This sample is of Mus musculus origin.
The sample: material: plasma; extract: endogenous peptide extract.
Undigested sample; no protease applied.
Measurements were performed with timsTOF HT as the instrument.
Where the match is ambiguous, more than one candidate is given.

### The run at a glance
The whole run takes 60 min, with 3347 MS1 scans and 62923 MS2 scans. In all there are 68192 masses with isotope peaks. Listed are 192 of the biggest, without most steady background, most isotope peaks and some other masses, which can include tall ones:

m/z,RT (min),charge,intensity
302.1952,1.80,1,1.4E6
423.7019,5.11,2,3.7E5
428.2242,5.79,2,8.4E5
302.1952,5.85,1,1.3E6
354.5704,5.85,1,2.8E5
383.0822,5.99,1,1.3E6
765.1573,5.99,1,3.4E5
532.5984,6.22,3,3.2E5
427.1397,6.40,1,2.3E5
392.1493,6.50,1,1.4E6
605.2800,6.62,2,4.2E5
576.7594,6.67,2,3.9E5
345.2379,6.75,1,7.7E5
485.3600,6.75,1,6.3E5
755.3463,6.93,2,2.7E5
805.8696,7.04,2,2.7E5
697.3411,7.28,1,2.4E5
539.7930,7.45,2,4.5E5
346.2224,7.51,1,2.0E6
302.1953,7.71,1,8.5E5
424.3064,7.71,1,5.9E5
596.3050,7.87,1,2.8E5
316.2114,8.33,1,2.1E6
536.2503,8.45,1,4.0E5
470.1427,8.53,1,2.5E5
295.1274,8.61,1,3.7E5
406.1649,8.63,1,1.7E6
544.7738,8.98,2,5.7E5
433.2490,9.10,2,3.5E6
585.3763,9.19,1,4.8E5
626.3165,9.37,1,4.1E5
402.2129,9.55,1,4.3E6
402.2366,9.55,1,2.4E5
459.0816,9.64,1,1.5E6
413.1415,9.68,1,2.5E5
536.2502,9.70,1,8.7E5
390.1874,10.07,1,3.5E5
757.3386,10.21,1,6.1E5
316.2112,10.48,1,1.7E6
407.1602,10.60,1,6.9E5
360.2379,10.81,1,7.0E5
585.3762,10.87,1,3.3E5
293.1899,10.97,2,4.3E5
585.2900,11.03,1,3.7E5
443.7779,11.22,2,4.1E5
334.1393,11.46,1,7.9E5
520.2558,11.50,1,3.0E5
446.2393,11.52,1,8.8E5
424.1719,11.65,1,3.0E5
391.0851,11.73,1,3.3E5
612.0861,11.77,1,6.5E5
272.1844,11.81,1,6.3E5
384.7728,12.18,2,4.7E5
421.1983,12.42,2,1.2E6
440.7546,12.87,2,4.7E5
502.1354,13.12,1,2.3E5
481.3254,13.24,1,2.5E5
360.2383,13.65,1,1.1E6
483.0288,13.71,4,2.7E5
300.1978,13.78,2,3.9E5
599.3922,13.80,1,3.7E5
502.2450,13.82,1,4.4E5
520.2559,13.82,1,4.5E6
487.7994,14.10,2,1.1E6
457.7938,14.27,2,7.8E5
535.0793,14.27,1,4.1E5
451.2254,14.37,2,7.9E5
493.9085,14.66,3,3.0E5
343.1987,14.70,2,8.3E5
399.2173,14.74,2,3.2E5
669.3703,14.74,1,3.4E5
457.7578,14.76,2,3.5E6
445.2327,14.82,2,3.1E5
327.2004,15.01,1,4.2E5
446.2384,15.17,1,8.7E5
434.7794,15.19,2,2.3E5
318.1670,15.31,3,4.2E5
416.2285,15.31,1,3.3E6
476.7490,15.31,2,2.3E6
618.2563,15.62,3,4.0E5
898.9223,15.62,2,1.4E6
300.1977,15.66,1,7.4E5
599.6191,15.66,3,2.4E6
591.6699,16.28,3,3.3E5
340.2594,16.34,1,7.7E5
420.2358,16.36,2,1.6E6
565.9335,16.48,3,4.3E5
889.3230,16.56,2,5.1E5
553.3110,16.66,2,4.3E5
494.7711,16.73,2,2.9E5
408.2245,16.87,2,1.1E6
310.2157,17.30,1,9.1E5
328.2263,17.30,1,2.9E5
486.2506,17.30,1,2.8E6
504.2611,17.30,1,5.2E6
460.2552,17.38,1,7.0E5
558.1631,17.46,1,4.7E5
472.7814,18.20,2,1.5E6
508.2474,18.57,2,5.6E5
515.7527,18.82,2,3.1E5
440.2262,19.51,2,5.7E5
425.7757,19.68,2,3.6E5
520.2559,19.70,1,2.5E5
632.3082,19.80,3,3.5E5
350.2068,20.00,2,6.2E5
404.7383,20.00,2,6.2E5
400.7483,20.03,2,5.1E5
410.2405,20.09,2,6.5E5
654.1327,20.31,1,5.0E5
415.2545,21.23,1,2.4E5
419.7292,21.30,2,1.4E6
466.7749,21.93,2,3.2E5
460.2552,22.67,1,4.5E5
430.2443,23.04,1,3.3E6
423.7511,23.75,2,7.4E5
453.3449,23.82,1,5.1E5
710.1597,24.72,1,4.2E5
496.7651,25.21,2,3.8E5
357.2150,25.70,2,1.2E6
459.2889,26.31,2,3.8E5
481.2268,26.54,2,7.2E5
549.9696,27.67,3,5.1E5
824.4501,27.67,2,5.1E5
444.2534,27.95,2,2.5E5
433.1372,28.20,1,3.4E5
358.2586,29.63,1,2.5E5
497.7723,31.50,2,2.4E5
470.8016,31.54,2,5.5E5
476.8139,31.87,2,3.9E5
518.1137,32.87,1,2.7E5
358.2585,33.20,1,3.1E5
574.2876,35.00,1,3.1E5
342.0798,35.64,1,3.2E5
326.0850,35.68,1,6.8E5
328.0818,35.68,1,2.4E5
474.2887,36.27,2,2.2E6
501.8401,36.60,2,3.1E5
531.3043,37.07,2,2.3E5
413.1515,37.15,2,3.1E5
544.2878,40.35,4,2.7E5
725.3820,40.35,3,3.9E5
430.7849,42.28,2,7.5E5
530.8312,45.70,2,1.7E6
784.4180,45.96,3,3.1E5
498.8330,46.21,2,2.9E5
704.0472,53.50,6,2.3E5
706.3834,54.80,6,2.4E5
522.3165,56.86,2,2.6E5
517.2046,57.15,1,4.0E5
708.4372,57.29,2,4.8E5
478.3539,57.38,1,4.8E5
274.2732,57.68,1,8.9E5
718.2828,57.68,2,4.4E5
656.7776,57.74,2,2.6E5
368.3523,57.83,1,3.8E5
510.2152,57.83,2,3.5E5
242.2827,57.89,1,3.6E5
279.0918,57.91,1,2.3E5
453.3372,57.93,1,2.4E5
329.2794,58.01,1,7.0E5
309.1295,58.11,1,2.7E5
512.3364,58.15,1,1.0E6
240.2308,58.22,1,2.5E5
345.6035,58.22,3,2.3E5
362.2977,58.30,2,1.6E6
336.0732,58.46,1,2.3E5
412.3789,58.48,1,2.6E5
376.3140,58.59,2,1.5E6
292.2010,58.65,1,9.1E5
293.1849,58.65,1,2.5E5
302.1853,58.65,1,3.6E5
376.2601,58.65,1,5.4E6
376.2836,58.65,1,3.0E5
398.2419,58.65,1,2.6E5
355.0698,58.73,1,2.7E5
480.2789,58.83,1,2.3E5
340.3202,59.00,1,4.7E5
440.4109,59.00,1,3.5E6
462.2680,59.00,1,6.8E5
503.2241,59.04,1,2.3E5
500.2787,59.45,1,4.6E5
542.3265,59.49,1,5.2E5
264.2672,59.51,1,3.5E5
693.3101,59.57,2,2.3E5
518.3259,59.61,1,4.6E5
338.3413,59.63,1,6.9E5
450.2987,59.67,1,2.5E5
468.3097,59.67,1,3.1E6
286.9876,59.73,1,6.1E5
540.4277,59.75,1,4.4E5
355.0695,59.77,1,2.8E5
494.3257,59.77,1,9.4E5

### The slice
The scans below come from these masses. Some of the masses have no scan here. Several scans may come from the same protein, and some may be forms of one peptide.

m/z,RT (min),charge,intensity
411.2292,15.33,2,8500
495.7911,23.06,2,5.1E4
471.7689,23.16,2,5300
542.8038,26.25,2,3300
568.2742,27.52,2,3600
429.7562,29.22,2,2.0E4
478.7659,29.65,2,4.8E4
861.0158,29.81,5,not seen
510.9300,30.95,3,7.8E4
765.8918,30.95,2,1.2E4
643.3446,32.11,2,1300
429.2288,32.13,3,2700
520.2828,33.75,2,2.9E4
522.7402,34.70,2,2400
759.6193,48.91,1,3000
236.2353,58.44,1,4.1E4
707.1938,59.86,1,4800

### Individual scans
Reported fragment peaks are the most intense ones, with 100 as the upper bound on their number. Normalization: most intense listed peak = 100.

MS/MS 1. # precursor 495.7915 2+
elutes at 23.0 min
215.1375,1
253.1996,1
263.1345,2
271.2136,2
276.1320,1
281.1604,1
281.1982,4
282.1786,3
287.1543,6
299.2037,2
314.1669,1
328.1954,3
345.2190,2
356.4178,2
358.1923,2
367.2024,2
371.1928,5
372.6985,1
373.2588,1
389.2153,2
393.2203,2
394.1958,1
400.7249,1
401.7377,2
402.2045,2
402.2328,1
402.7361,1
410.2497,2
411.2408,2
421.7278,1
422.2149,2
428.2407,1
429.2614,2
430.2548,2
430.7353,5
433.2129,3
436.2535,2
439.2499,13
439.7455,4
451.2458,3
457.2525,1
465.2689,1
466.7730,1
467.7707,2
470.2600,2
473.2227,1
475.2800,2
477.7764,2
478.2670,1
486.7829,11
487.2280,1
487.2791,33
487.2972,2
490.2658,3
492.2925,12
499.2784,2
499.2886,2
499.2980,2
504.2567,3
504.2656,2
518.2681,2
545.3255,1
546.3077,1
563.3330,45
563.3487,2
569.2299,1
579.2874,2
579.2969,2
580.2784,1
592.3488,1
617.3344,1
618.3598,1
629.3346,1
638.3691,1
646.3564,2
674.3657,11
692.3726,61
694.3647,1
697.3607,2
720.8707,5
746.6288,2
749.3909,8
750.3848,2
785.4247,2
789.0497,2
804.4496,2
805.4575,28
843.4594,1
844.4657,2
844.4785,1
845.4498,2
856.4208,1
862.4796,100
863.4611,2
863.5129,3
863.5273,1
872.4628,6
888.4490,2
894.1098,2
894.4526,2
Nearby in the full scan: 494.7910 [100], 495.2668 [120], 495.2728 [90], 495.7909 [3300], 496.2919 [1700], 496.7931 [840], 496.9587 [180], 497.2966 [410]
Suggested sequence: KGLEAFRGL
Est. probability: 99%
Matched peaks: 271.21 (a3), 281.20 (b3-H2O), 282.18 (b3-NH3), 328.20 (y3-NH3), 371.19 (int. GLEA), 393.22 (b7-NH3^2), 421.73 (b8-NH3^2), 486.78 (parent-H2O^2), 487.28 (parent-NH3^2), 492.29 (y4), 499.29 (b5), 504.26 (int. EAFR), 546.31 (y5-NH3), 563.33 (y5), 618.36 (a6), 629.33 (b6-NH3), 646.36 (b6), 674.37 (y6-H2O), 692.37 (y6), 785.42 (b7-NH3), 805.46 (y7), 844.47 (y8-H2O), 845.45 (y8-NH3), 862.48 (y8)

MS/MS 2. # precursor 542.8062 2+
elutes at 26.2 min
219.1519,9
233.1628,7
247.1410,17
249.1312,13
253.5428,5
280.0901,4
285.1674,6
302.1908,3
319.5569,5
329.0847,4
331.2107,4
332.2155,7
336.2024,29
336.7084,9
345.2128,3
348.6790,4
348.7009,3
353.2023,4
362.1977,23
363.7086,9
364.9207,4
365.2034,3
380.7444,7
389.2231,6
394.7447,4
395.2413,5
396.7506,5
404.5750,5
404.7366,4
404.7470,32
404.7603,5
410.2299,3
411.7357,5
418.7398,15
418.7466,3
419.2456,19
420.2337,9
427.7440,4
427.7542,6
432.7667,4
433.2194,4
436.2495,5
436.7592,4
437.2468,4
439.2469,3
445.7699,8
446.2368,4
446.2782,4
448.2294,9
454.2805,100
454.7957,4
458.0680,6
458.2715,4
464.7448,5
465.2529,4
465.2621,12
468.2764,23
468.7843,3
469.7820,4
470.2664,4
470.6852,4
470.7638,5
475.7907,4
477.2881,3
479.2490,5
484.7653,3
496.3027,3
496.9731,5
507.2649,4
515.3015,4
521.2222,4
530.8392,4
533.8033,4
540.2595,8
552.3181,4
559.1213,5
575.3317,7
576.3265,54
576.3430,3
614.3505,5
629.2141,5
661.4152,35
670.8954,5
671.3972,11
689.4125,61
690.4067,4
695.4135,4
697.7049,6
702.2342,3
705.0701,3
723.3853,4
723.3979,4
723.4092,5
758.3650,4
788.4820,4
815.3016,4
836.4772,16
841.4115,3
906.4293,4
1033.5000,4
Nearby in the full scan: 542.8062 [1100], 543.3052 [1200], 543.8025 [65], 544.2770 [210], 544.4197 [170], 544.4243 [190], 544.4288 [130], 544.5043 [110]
Suggested sequence: RGAYKIFVM
Est. probability: 99%
Matched peaks: 249.13 (y2), 285.17 (b3), 336.20 (b6-H2O^2), 345.21 (b6^2), 410.23 (b7-NH3^2), 418.74 (b7^2), 420.23 (a4), 436.25 (y7^2), 448.23 (b4), 464.74 (y8^2), 468.28 (b8^2), 533.80 (parent-H2O^2), 552.32 (int. YKIF), 576.33 (b5), 661.42 (a6), 671.40 (b6-H2O), 689.41 (b6), 836.48 (b7)

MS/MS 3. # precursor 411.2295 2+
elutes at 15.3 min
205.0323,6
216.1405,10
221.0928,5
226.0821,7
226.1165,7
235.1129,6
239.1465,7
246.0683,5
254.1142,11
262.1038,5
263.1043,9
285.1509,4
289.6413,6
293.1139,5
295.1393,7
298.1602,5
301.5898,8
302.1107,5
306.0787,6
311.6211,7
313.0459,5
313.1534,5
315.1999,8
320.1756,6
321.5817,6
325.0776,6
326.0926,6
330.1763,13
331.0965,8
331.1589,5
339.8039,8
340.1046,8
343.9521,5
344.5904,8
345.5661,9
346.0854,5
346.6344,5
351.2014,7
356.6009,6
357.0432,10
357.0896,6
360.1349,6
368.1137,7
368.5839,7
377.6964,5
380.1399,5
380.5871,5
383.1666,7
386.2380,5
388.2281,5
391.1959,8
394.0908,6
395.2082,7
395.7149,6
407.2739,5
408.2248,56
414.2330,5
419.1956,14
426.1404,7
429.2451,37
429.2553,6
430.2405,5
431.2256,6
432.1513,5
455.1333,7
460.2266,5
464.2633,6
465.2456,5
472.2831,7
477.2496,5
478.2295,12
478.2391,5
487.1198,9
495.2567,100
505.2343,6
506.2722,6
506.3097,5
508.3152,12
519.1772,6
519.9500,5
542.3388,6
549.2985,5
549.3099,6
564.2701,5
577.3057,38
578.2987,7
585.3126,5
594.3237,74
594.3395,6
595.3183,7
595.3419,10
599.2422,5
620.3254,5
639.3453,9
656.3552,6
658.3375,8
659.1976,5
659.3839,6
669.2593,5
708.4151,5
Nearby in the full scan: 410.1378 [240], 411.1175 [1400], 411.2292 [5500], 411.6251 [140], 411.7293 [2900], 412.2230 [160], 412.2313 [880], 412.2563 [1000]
Suggested sequence: GGIVSKNF
Est. probability: 80%
Matched peaks: 263.10 (y2-NH3), 320.18 (b7-NH3^2), 330.18 (int. SKN), 386.24 (a5), 391.20 (y3-NH3), 408.22 (y3), 414.23 (b5), 429.25 (int. VSKN), 477.25 (y4-H2O), 478.23 (y4-NH3), 495.26 (y4), 542.34 (b6), 577.31 (y5-NH3), 594.32 (y5), 639.35 (b7-NH3)

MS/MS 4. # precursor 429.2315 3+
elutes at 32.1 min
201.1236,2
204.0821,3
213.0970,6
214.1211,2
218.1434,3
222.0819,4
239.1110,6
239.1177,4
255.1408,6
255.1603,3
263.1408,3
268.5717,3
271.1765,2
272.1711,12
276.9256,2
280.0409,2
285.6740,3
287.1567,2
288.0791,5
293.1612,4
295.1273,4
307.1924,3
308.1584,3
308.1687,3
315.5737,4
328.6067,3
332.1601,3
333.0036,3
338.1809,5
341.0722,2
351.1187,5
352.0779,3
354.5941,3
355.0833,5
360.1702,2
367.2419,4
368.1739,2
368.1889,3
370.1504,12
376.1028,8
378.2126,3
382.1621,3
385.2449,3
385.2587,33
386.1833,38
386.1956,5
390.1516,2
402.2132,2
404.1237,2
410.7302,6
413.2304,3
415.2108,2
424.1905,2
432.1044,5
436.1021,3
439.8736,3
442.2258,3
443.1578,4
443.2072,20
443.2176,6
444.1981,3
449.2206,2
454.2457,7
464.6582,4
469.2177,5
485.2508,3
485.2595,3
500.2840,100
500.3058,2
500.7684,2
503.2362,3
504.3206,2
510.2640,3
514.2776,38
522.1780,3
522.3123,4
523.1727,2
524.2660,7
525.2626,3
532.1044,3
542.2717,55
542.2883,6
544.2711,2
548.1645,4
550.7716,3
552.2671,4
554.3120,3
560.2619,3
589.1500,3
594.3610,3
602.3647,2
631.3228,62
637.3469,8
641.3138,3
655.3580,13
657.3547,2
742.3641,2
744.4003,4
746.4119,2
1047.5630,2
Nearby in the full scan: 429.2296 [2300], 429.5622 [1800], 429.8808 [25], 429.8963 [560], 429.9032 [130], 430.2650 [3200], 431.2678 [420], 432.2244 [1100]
Suggested sequence: THFGVLMDLPR
Est. probability: 99%
Matched peaks: 213.10 (b4-H2O^2), 239.11 (b2), 255.14 (y2-NH3), 272.17 (y2), 367.24 (y3-H2O), 368.17 (b3-H2O), 385.26 (y3), 386.18 (b3), 413.23 (y7-H2O^2), 415.21 (a4), 443.21 (b4), 500.28 (y4), 514.28 (a5), 524.27 (b5-H2O), 542.27 (b5), 631.32 (y5), 637.35 (b6-H2O), 655.36 (b6), 744.40 (y6), 1047.56 (y9)

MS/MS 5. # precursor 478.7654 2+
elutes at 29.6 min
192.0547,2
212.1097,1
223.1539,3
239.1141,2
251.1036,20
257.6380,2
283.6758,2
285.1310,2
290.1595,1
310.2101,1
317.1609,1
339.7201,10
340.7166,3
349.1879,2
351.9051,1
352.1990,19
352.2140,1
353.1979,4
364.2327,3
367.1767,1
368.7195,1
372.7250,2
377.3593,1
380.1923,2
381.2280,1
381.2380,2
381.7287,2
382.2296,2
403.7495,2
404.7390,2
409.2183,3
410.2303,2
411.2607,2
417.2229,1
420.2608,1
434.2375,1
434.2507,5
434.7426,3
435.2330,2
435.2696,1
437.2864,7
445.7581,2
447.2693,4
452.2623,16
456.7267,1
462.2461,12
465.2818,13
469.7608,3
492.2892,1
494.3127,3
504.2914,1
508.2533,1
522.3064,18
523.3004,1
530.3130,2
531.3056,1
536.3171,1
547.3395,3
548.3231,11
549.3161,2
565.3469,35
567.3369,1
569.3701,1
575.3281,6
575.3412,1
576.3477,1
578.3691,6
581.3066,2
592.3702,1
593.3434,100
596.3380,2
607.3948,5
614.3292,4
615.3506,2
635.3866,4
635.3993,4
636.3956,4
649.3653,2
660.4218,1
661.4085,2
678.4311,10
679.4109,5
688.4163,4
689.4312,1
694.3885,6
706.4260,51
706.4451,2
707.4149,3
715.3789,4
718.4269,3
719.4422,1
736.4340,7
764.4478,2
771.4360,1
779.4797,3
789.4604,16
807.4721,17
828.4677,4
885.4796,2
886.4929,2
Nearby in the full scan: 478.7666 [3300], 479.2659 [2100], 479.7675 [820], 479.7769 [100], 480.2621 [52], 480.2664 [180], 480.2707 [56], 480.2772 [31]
Suggested sequence: AGLTHLITM
Est. probability: 85%
Other candidates: AGLTHIITM (confidence 15%)
I/L variants: identical fragment masses.
Matched peaks under the best match: 239.11 (int. TH), 251.10 (y2), 349.19 (y6-H2O^2), 352.20 (int. LTH), 364.23 (int. HLI), 409.22 (int. GLTH), 434.24 (y8-H2O^2), 462.25 (b5-H2O), 465.28 (int. LTHL), 469.76 (parent-H2O^2), 565.35 (a6), 575.33 (b6-H2O), 593.34 (b6), 614.33 (y5), 678.43 (a7), 688.42 (b7-H2O), 706.43 (b7), 715.38 (y6), 779.48 (a8), 789.46 (b8-H2O), 807.47 (b8), 828.47 (y7), 885.48 (y8)

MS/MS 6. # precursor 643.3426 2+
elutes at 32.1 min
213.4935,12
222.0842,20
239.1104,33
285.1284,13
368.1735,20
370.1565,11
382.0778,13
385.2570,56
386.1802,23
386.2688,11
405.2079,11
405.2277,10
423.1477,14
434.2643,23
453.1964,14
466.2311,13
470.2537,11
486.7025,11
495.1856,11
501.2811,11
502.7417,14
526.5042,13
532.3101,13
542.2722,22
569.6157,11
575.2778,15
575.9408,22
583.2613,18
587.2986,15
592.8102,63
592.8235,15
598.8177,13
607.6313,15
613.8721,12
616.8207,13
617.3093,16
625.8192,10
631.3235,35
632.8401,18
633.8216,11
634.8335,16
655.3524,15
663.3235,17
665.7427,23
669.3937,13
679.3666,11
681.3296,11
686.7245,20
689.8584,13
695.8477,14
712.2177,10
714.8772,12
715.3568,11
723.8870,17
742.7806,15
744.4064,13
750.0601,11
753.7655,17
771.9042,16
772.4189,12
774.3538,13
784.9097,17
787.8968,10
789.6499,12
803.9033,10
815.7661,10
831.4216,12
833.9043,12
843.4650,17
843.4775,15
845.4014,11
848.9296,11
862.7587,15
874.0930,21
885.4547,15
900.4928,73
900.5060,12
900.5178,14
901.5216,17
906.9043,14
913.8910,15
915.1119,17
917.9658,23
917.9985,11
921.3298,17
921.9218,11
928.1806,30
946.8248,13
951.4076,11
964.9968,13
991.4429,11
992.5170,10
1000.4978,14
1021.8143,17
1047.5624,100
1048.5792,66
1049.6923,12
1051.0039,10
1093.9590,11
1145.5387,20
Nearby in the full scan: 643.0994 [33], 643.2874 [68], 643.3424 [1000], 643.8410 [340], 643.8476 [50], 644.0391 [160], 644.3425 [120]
The same neutral mass as scan 4, in a different charge state and at about the same time. Recurring here: that scan's b2, b3, b5, b6, y3, y5, y6 and y9.
Suggested sequence: THFGVLMDLPR
Est. probability: 99%
Matched peaks: 239.11 (b2), 368.17 (b3-H2O), 385.26 (y3), 386.18 (b3), 542.27 (b5), 592.81 (y10^2), 631.32 (y5), 634.83 (parent-NH3^2), 655.35 (b6), 744.41 (y6), 843.48 (y7), 900.49 (y8), 1047.56 (y9)

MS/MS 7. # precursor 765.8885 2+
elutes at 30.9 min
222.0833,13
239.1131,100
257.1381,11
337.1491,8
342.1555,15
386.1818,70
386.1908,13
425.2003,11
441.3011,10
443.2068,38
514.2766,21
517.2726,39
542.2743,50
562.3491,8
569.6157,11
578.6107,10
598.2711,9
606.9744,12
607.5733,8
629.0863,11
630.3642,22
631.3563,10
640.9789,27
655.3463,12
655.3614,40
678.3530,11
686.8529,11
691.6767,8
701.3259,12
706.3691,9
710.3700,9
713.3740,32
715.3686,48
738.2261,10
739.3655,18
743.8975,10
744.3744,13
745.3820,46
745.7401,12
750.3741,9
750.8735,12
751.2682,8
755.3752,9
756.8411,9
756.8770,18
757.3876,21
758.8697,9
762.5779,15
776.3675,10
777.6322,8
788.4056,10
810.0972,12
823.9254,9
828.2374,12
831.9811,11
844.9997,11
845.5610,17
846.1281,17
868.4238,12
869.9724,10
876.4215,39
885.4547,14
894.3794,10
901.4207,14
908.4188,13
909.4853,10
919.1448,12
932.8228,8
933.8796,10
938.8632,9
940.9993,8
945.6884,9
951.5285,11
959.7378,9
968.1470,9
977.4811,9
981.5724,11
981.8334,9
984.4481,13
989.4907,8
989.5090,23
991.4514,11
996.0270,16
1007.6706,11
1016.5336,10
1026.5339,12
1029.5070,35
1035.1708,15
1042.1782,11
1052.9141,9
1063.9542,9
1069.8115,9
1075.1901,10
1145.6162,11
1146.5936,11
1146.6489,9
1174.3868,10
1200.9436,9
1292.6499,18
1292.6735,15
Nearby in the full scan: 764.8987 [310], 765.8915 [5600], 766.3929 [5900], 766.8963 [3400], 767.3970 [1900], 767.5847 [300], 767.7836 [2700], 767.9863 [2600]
Relative to scan 4, this peptide measures about 245.09 Da heavier. Recurring here: that scan's b2, b3, b4, b5 and b6. Shifted by that mass: scan 4's y2 to 517.27 (y5 here), y4 to 745.38 (y7 here), y5 to 876.42 (y8 here), y6 to 989.51 (y9 here), y9 to 1292.67 (y12 here).
Suggested sequence: THFGVLMDLPRSAS
Est. probability: 99%
Matched peaks: 239.11 (b2), 342.16 (int. HFG), 386.18 (b3), 425.20 (b4-H2O), 443.21 (b4), 514.28 (a5), 517.27 (y5), 542.27 (b5), 630.36 (y6), 655.36 (b6), 706.37 (y13-H2O^2), 713.37 (b13^2), 715.37 (y13^2), 745.38 (y7), 756.88 (parent-H2O^2), 757.39 (parent-NH3^2), 876.42 (y8), 901.42 (b8), 989.51 (y9), 1145.62 (y11), 1292.67 (y12)

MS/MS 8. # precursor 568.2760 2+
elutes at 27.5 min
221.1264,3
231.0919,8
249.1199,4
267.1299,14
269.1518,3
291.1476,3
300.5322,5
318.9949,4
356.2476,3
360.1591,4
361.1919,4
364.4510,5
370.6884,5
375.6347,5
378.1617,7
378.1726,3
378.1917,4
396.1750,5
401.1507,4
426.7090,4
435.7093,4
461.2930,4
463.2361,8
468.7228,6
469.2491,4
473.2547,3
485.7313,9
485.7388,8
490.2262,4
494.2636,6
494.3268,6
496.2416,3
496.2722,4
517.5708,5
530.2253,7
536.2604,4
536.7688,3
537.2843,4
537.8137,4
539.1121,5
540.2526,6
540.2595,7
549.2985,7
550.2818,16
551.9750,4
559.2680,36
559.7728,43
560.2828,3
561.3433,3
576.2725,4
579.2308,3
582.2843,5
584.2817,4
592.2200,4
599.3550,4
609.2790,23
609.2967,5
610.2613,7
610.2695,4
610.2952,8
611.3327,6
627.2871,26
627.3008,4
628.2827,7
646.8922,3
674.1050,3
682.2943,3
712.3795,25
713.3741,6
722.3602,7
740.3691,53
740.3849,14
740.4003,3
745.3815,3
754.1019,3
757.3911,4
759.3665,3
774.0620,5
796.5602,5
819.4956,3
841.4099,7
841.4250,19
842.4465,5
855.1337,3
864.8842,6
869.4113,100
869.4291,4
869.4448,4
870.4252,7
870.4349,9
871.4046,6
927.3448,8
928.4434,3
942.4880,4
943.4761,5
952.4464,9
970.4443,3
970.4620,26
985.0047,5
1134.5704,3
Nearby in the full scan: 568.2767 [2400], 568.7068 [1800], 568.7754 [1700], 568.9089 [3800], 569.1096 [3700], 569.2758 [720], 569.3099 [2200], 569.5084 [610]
Suggested sequence: RGYYSLETF
Est. probability: 98%
Matched peaks: 249.12 (y2-H2O), 267.13 (y2), 370.69 (b6^2), 378.16 (y3-H2O), 396.18 (y3), 485.74 (b8^2), 540.26 (b4), 559.27 (parent-H2O^2), 559.77 (parent-H2O^2 iso1), 609.28 (b5-H2O), 610.26 (b5-NH3), 627.29 (b5), 712.38 (a6), 722.36 (b6-H2O), 740.37 (b6), 869.41 (b7), 952.45 (b8-H2O), 970.46 (b8)

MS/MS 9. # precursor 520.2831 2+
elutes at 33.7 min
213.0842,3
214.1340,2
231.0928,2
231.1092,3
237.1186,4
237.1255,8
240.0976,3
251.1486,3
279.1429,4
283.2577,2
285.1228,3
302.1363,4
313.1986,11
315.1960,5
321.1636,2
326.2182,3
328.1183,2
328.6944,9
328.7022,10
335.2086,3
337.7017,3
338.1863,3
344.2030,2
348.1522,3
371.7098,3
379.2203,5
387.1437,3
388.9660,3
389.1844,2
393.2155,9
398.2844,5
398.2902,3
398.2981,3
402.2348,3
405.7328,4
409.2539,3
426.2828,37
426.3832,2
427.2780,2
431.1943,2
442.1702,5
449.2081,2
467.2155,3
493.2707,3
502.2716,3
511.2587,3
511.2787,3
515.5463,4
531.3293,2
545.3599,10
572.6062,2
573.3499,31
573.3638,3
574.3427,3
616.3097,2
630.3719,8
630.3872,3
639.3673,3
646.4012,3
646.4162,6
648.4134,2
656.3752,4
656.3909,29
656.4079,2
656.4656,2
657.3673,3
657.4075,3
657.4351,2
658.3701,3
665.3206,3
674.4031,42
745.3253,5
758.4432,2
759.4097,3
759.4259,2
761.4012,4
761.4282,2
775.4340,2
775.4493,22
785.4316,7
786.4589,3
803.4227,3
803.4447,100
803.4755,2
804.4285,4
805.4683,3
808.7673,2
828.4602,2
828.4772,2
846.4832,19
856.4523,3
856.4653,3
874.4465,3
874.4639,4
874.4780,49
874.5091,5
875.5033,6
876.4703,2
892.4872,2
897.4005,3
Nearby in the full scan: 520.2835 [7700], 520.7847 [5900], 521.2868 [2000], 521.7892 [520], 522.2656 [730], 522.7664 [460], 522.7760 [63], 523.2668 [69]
Suggested sequence: RGVIFTEAF
Est. probability: 99%
Matched peaks: 214.13 (b2), 237.13 (y2), 302.14 (int. TEA), 313.20 (b3), 328.69 (b6-H2O^2), 337.70 (b6^2), 348.15 (y3-H2O), 393.22 (b7-H2O^2), 398.29 (a4), 409.25 (b4-NH3), 426.28 (b4), 449.21 (y4-H2O), 467.22 (y4), 511.28 (parent-H2O^2), 545.36 (a5), 573.35 (b5), 646.40 (a6), 656.39 (b6-H2O), 657.37 (b6-NH3), 674.40 (b6), 775.45 (a7), 785.43 (b7-H2O), 803.44 (b7), 846.48 (a8), 856.47 (b8-H2O), 874.48 (b8)

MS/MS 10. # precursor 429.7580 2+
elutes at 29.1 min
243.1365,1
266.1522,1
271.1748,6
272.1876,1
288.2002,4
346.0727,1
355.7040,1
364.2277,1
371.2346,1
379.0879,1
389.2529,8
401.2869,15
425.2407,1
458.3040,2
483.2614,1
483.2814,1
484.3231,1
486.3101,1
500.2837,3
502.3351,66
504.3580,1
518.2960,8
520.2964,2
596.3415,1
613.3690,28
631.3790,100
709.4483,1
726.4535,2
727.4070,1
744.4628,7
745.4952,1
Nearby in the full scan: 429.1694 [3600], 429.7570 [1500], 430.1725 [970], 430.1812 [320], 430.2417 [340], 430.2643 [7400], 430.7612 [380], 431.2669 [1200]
Suggested sequence: GGLETLRL
Est. probability: 99%
Matched peaks: 271.17 (y2-NH3), 288.20 (y2), 401.29 (y3), 484.32 (y4-H2O), 500.28 (int. ETLR), 502.34 (y4), 613.37 (y5-H2O), 631.38 (y5), 726.45 (y6-H2O), 727.41 (b7), 744.46 (y6)

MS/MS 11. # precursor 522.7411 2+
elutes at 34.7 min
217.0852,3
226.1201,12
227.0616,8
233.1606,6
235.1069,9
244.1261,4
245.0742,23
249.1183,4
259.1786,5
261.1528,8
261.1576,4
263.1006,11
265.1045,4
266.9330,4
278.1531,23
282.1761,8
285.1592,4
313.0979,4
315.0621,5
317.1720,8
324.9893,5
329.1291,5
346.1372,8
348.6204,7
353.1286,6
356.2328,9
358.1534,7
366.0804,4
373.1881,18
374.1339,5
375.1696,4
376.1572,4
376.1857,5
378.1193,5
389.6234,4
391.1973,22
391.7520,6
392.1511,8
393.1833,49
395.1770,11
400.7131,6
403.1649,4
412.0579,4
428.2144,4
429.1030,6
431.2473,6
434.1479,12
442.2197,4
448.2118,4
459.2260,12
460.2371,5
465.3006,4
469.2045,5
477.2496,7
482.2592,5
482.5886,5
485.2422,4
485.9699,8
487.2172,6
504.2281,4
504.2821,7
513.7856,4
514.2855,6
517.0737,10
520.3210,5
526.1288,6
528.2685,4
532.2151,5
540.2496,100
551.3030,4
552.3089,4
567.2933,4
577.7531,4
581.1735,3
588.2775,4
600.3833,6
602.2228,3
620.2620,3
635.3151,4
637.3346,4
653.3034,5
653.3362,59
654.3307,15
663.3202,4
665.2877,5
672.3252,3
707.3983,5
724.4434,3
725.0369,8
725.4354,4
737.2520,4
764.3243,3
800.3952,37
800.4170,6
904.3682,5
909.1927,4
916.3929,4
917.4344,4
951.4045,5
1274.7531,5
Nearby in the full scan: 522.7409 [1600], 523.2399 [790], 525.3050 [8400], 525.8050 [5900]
Suggested sequence: EDFLFDKM
Est. probability: 99%
Matched peaks: 217.09 (a2), 245.07 (b2), 278.15 (y2), 374.13 (b3-H2O), 375.17 (y3-H2O), 376.16 (y3-NH3), 376.19 (int. DFL), 391.20 (int. FDK), 392.15 (b3), 393.18 (y3), 448.21 (b7^2), 487.22 (b4-H2O), 504.28 (int. LFDK), 540.25 (y4), 635.32 (y5-H2O), 653.34 (y5), 800.40 (y6)

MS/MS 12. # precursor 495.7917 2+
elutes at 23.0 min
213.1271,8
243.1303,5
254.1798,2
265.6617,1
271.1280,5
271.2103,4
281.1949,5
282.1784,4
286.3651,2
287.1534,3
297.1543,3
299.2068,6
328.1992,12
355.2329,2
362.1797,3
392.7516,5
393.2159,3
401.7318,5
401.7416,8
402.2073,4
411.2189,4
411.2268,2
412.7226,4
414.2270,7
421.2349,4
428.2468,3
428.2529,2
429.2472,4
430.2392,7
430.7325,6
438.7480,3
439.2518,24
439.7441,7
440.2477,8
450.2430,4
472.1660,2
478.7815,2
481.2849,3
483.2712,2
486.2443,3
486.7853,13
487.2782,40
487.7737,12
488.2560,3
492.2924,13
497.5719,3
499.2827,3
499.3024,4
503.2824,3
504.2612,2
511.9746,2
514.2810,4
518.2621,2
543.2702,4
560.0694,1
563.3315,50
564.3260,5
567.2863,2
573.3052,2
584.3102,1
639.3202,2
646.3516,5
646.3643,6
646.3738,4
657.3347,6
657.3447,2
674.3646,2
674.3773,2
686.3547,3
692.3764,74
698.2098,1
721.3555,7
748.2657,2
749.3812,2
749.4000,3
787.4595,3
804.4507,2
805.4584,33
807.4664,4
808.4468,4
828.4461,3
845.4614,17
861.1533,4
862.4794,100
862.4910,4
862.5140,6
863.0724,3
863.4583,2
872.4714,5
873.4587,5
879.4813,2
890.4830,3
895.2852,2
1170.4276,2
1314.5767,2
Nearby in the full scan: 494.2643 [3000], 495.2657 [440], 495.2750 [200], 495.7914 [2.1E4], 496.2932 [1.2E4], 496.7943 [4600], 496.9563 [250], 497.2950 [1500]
The same precursor as scan 1 and at about the same time. The peaks in common include scan 1's b5, b6, y4, y5, y6, y7 and y8.
Suggested sequence: KGLEAFRGL
Est. probability: 99%
Matched peaks: 271.21 (a3), 281.19 (b3-H2O), 282.18 (b3-NH3), 299.21 (b3), 328.20 (y3-NH3), 393.22 (b7-NH3^2), 401.73 (b7^2), 411.23 (b4-NH3), 421.23 (b8-H2O^2), 428.25 (b4), 430.24 (b8^2), 481.28 (b5-H2O), 486.79 (parent-H2O^2), 487.28 (parent-NH3^2), 492.29 (y4), 499.28 (b5), 563.33 (y5), 646.35 (b6), 674.36 (y6-H2O), 692.38 (y6), 787.46 (y7-H2O), 805.46 (y7), 845.46 (y8-NH3), 862.48 (y8)

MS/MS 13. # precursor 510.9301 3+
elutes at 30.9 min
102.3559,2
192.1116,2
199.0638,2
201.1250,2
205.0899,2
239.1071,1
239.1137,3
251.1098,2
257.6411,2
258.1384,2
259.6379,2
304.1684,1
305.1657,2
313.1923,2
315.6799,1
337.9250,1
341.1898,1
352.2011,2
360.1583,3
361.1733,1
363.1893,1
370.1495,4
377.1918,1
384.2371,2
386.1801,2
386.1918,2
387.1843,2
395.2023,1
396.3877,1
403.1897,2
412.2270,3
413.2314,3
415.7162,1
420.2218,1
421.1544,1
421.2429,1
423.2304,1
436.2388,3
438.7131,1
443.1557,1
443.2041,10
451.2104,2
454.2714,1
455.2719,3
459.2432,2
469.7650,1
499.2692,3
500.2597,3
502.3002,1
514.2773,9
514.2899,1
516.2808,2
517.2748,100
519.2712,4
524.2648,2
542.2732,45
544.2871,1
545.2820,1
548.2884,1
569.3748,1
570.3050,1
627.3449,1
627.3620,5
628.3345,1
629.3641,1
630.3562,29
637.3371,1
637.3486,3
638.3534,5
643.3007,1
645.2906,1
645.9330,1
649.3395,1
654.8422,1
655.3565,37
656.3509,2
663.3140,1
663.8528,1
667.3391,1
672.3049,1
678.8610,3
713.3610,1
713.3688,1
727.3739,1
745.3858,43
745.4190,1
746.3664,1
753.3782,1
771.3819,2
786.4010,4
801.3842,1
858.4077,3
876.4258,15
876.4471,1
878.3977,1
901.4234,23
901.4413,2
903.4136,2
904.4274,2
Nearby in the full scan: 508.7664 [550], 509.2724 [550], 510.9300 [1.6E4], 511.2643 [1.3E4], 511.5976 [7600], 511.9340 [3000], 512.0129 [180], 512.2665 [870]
The same neutral mass as scan 7, in a different charge state and at about the same time. Recurring here: that scan's b5, b6, b8, b13^2, y5, y6, y7 and y8.
Suggested sequence: THFGVLMDLPRSAS
Est. probability: 99%
Matched peaks: 239.11 (b2), 304.17 (int. FGV), 315.68 (y6^2), 360.16 (int. LMD), 386.18 (b3), 403.19 (y4-NH3), 412.23 (int. PRSA), 420.22 (y4), 438.71 (y8^2), 443.20 (b4), 451.21 (b8^2), 499.27 (y5-H2O), 514.28 (a5), 517.27 (y5), 524.26 (b5-H2O), 542.27 (b5), 627.36 (a6), 630.36 (y6), 637.35 (b6-H2O), 655.36 (b6), 713.37 (b13^2), 727.37 (y7-H2O), 745.39 (y7), 786.40 (b7), 858.41 (y8-H2O), 876.43 (y8), 901.42 (b8)

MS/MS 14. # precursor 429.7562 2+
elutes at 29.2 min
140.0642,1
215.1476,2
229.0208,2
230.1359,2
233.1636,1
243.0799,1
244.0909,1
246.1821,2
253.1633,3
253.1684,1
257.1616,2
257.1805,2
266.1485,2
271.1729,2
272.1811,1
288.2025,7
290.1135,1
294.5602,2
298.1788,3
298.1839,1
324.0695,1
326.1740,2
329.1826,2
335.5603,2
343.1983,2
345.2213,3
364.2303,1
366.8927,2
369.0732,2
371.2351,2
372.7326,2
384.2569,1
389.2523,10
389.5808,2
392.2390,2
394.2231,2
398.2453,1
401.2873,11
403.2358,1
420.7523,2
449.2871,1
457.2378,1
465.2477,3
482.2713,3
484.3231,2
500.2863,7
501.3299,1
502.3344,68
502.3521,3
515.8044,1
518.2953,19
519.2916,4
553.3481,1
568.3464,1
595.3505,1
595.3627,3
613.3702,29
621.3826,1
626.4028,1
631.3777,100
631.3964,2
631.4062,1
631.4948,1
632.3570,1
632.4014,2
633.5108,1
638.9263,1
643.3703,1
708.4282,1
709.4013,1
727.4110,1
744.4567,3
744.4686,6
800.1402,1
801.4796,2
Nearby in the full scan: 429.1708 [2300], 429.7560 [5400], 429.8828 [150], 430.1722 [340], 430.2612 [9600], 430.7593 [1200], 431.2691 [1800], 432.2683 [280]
The same precursor as scan 10 and at about the same time. Shared peaks include scan 10's b7, y2, y3, y4, y5 and y6.
Suggested sequence: GGLETLRL
Est. probability: 99%
Matched peaks: 271.17 (y2-NH3), 288.20 (y2), 372.73 (y6^2), 384.26 (y3-NH3), 392.24 (y7-H2O^2), 401.29 (y3), 420.75 (parent-H2O^2), 484.32 (y4-H2O), 502.33 (y4), 613.37 (y5-H2O), 631.38 (y5), 709.40 (b7-H2O), 727.41 (b7), 744.46 (y6), 801.48 (y7)

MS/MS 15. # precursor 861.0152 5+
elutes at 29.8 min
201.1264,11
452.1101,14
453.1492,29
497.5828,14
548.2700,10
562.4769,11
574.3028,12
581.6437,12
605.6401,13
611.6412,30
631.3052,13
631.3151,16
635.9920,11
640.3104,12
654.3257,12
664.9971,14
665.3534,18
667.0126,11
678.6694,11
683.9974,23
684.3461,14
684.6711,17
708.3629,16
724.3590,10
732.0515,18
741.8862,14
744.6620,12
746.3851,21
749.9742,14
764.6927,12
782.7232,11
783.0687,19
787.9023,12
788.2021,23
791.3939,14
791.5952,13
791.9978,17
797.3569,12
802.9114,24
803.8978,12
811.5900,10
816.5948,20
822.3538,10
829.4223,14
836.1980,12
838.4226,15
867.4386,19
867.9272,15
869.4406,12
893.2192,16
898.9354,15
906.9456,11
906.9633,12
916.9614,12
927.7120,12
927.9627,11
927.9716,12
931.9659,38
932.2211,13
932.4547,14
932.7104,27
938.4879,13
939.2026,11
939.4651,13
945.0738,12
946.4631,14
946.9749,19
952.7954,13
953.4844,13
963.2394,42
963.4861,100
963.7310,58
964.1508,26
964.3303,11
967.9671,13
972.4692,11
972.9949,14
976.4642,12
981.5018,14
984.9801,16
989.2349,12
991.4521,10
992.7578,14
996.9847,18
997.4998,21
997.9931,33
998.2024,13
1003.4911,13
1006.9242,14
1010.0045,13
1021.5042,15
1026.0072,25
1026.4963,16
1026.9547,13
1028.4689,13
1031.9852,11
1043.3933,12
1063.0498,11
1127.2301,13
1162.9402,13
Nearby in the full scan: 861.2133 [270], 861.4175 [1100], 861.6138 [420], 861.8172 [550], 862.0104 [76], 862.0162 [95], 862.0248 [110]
Suggested sequence: no confident match

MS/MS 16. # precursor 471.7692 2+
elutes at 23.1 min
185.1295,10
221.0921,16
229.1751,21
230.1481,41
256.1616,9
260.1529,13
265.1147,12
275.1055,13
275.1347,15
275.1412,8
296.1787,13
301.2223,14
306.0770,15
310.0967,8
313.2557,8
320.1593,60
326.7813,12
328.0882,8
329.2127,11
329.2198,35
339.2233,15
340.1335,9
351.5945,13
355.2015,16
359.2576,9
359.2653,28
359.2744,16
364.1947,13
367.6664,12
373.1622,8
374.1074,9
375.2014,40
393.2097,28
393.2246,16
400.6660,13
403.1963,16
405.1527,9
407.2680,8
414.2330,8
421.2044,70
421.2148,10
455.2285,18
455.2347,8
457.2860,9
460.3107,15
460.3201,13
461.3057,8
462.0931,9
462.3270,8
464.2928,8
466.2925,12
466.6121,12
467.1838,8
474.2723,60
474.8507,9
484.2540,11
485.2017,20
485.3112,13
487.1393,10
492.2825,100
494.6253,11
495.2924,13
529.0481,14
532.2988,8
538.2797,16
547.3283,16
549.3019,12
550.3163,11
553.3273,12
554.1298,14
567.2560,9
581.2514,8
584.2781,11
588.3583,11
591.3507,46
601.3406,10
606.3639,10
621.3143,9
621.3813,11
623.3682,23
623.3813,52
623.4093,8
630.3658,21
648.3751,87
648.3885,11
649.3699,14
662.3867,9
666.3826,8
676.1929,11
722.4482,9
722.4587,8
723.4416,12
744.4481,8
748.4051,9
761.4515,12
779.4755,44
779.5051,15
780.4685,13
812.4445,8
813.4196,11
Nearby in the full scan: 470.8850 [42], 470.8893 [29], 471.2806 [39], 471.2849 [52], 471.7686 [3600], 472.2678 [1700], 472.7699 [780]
Suggested sequence: YGVYTKVI
Est. probability: 90%
Matched peaks: 221.09 (b2), 320.16 (b3), 359.27 (y3), 460.31 (y4), 584.28 (b5), 623.38 (y5), 722.45 (y6), 761.45 (y7-H2O), 779.48 (y7)

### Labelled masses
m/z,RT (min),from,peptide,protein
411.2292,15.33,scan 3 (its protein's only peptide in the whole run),GGIVSKNF (uncertain),"Hspb8, if the peptide is right (rests on one peptide)"
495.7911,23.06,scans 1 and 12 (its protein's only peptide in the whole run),KGLEAFRGL,Hmgcs2 (rests on one peptide)
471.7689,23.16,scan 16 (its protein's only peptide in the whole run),YGVYTKVI,Masp2 (rests on one peptide)
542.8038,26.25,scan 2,RGAYKIFVM,Prpsap2
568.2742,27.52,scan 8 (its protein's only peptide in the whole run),RGYYSLETF,Ppp6c (rests on one peptide)
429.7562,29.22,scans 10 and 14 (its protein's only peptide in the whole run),GGLETLRL,Etfb (rests on one peptide)
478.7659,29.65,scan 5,AGLTHLITM,Prpsap2 (or a close relative)
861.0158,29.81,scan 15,no label,-
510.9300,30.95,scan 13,THFGVLMDLPRSAS,Adgrg6
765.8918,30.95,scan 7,THFGVLMDLPRSAS,Adgrg6
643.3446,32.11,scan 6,THFGVLMDLPR,Adgrg6
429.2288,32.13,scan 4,THFGVLMDLPR,Adgrg6
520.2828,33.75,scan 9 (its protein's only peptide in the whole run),RGVIFTEAF,Ufl1 (rests on one peptide)
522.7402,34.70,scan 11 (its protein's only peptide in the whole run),EDFLFDKM,Meak7 (rests on one peptide)
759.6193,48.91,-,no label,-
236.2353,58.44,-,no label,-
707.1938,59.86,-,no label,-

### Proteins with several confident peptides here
- Scans 2 and 5: 2 peptides of Phosphoribosyl pyrophosphate synthase-associated protein 2 (Prpsap2, Q8R574). These scans cover residues 137-145 and 288-296 of its 369 residues. 1 of the peptides could also come from a close relative.
- Scans 4, 6, 7 and 13: 2 peptides of Adhesion G-protein coupled receptor G6 (Adgrg6, Q6F3F9). These scans cover residues 811-824 of its 1165 residues.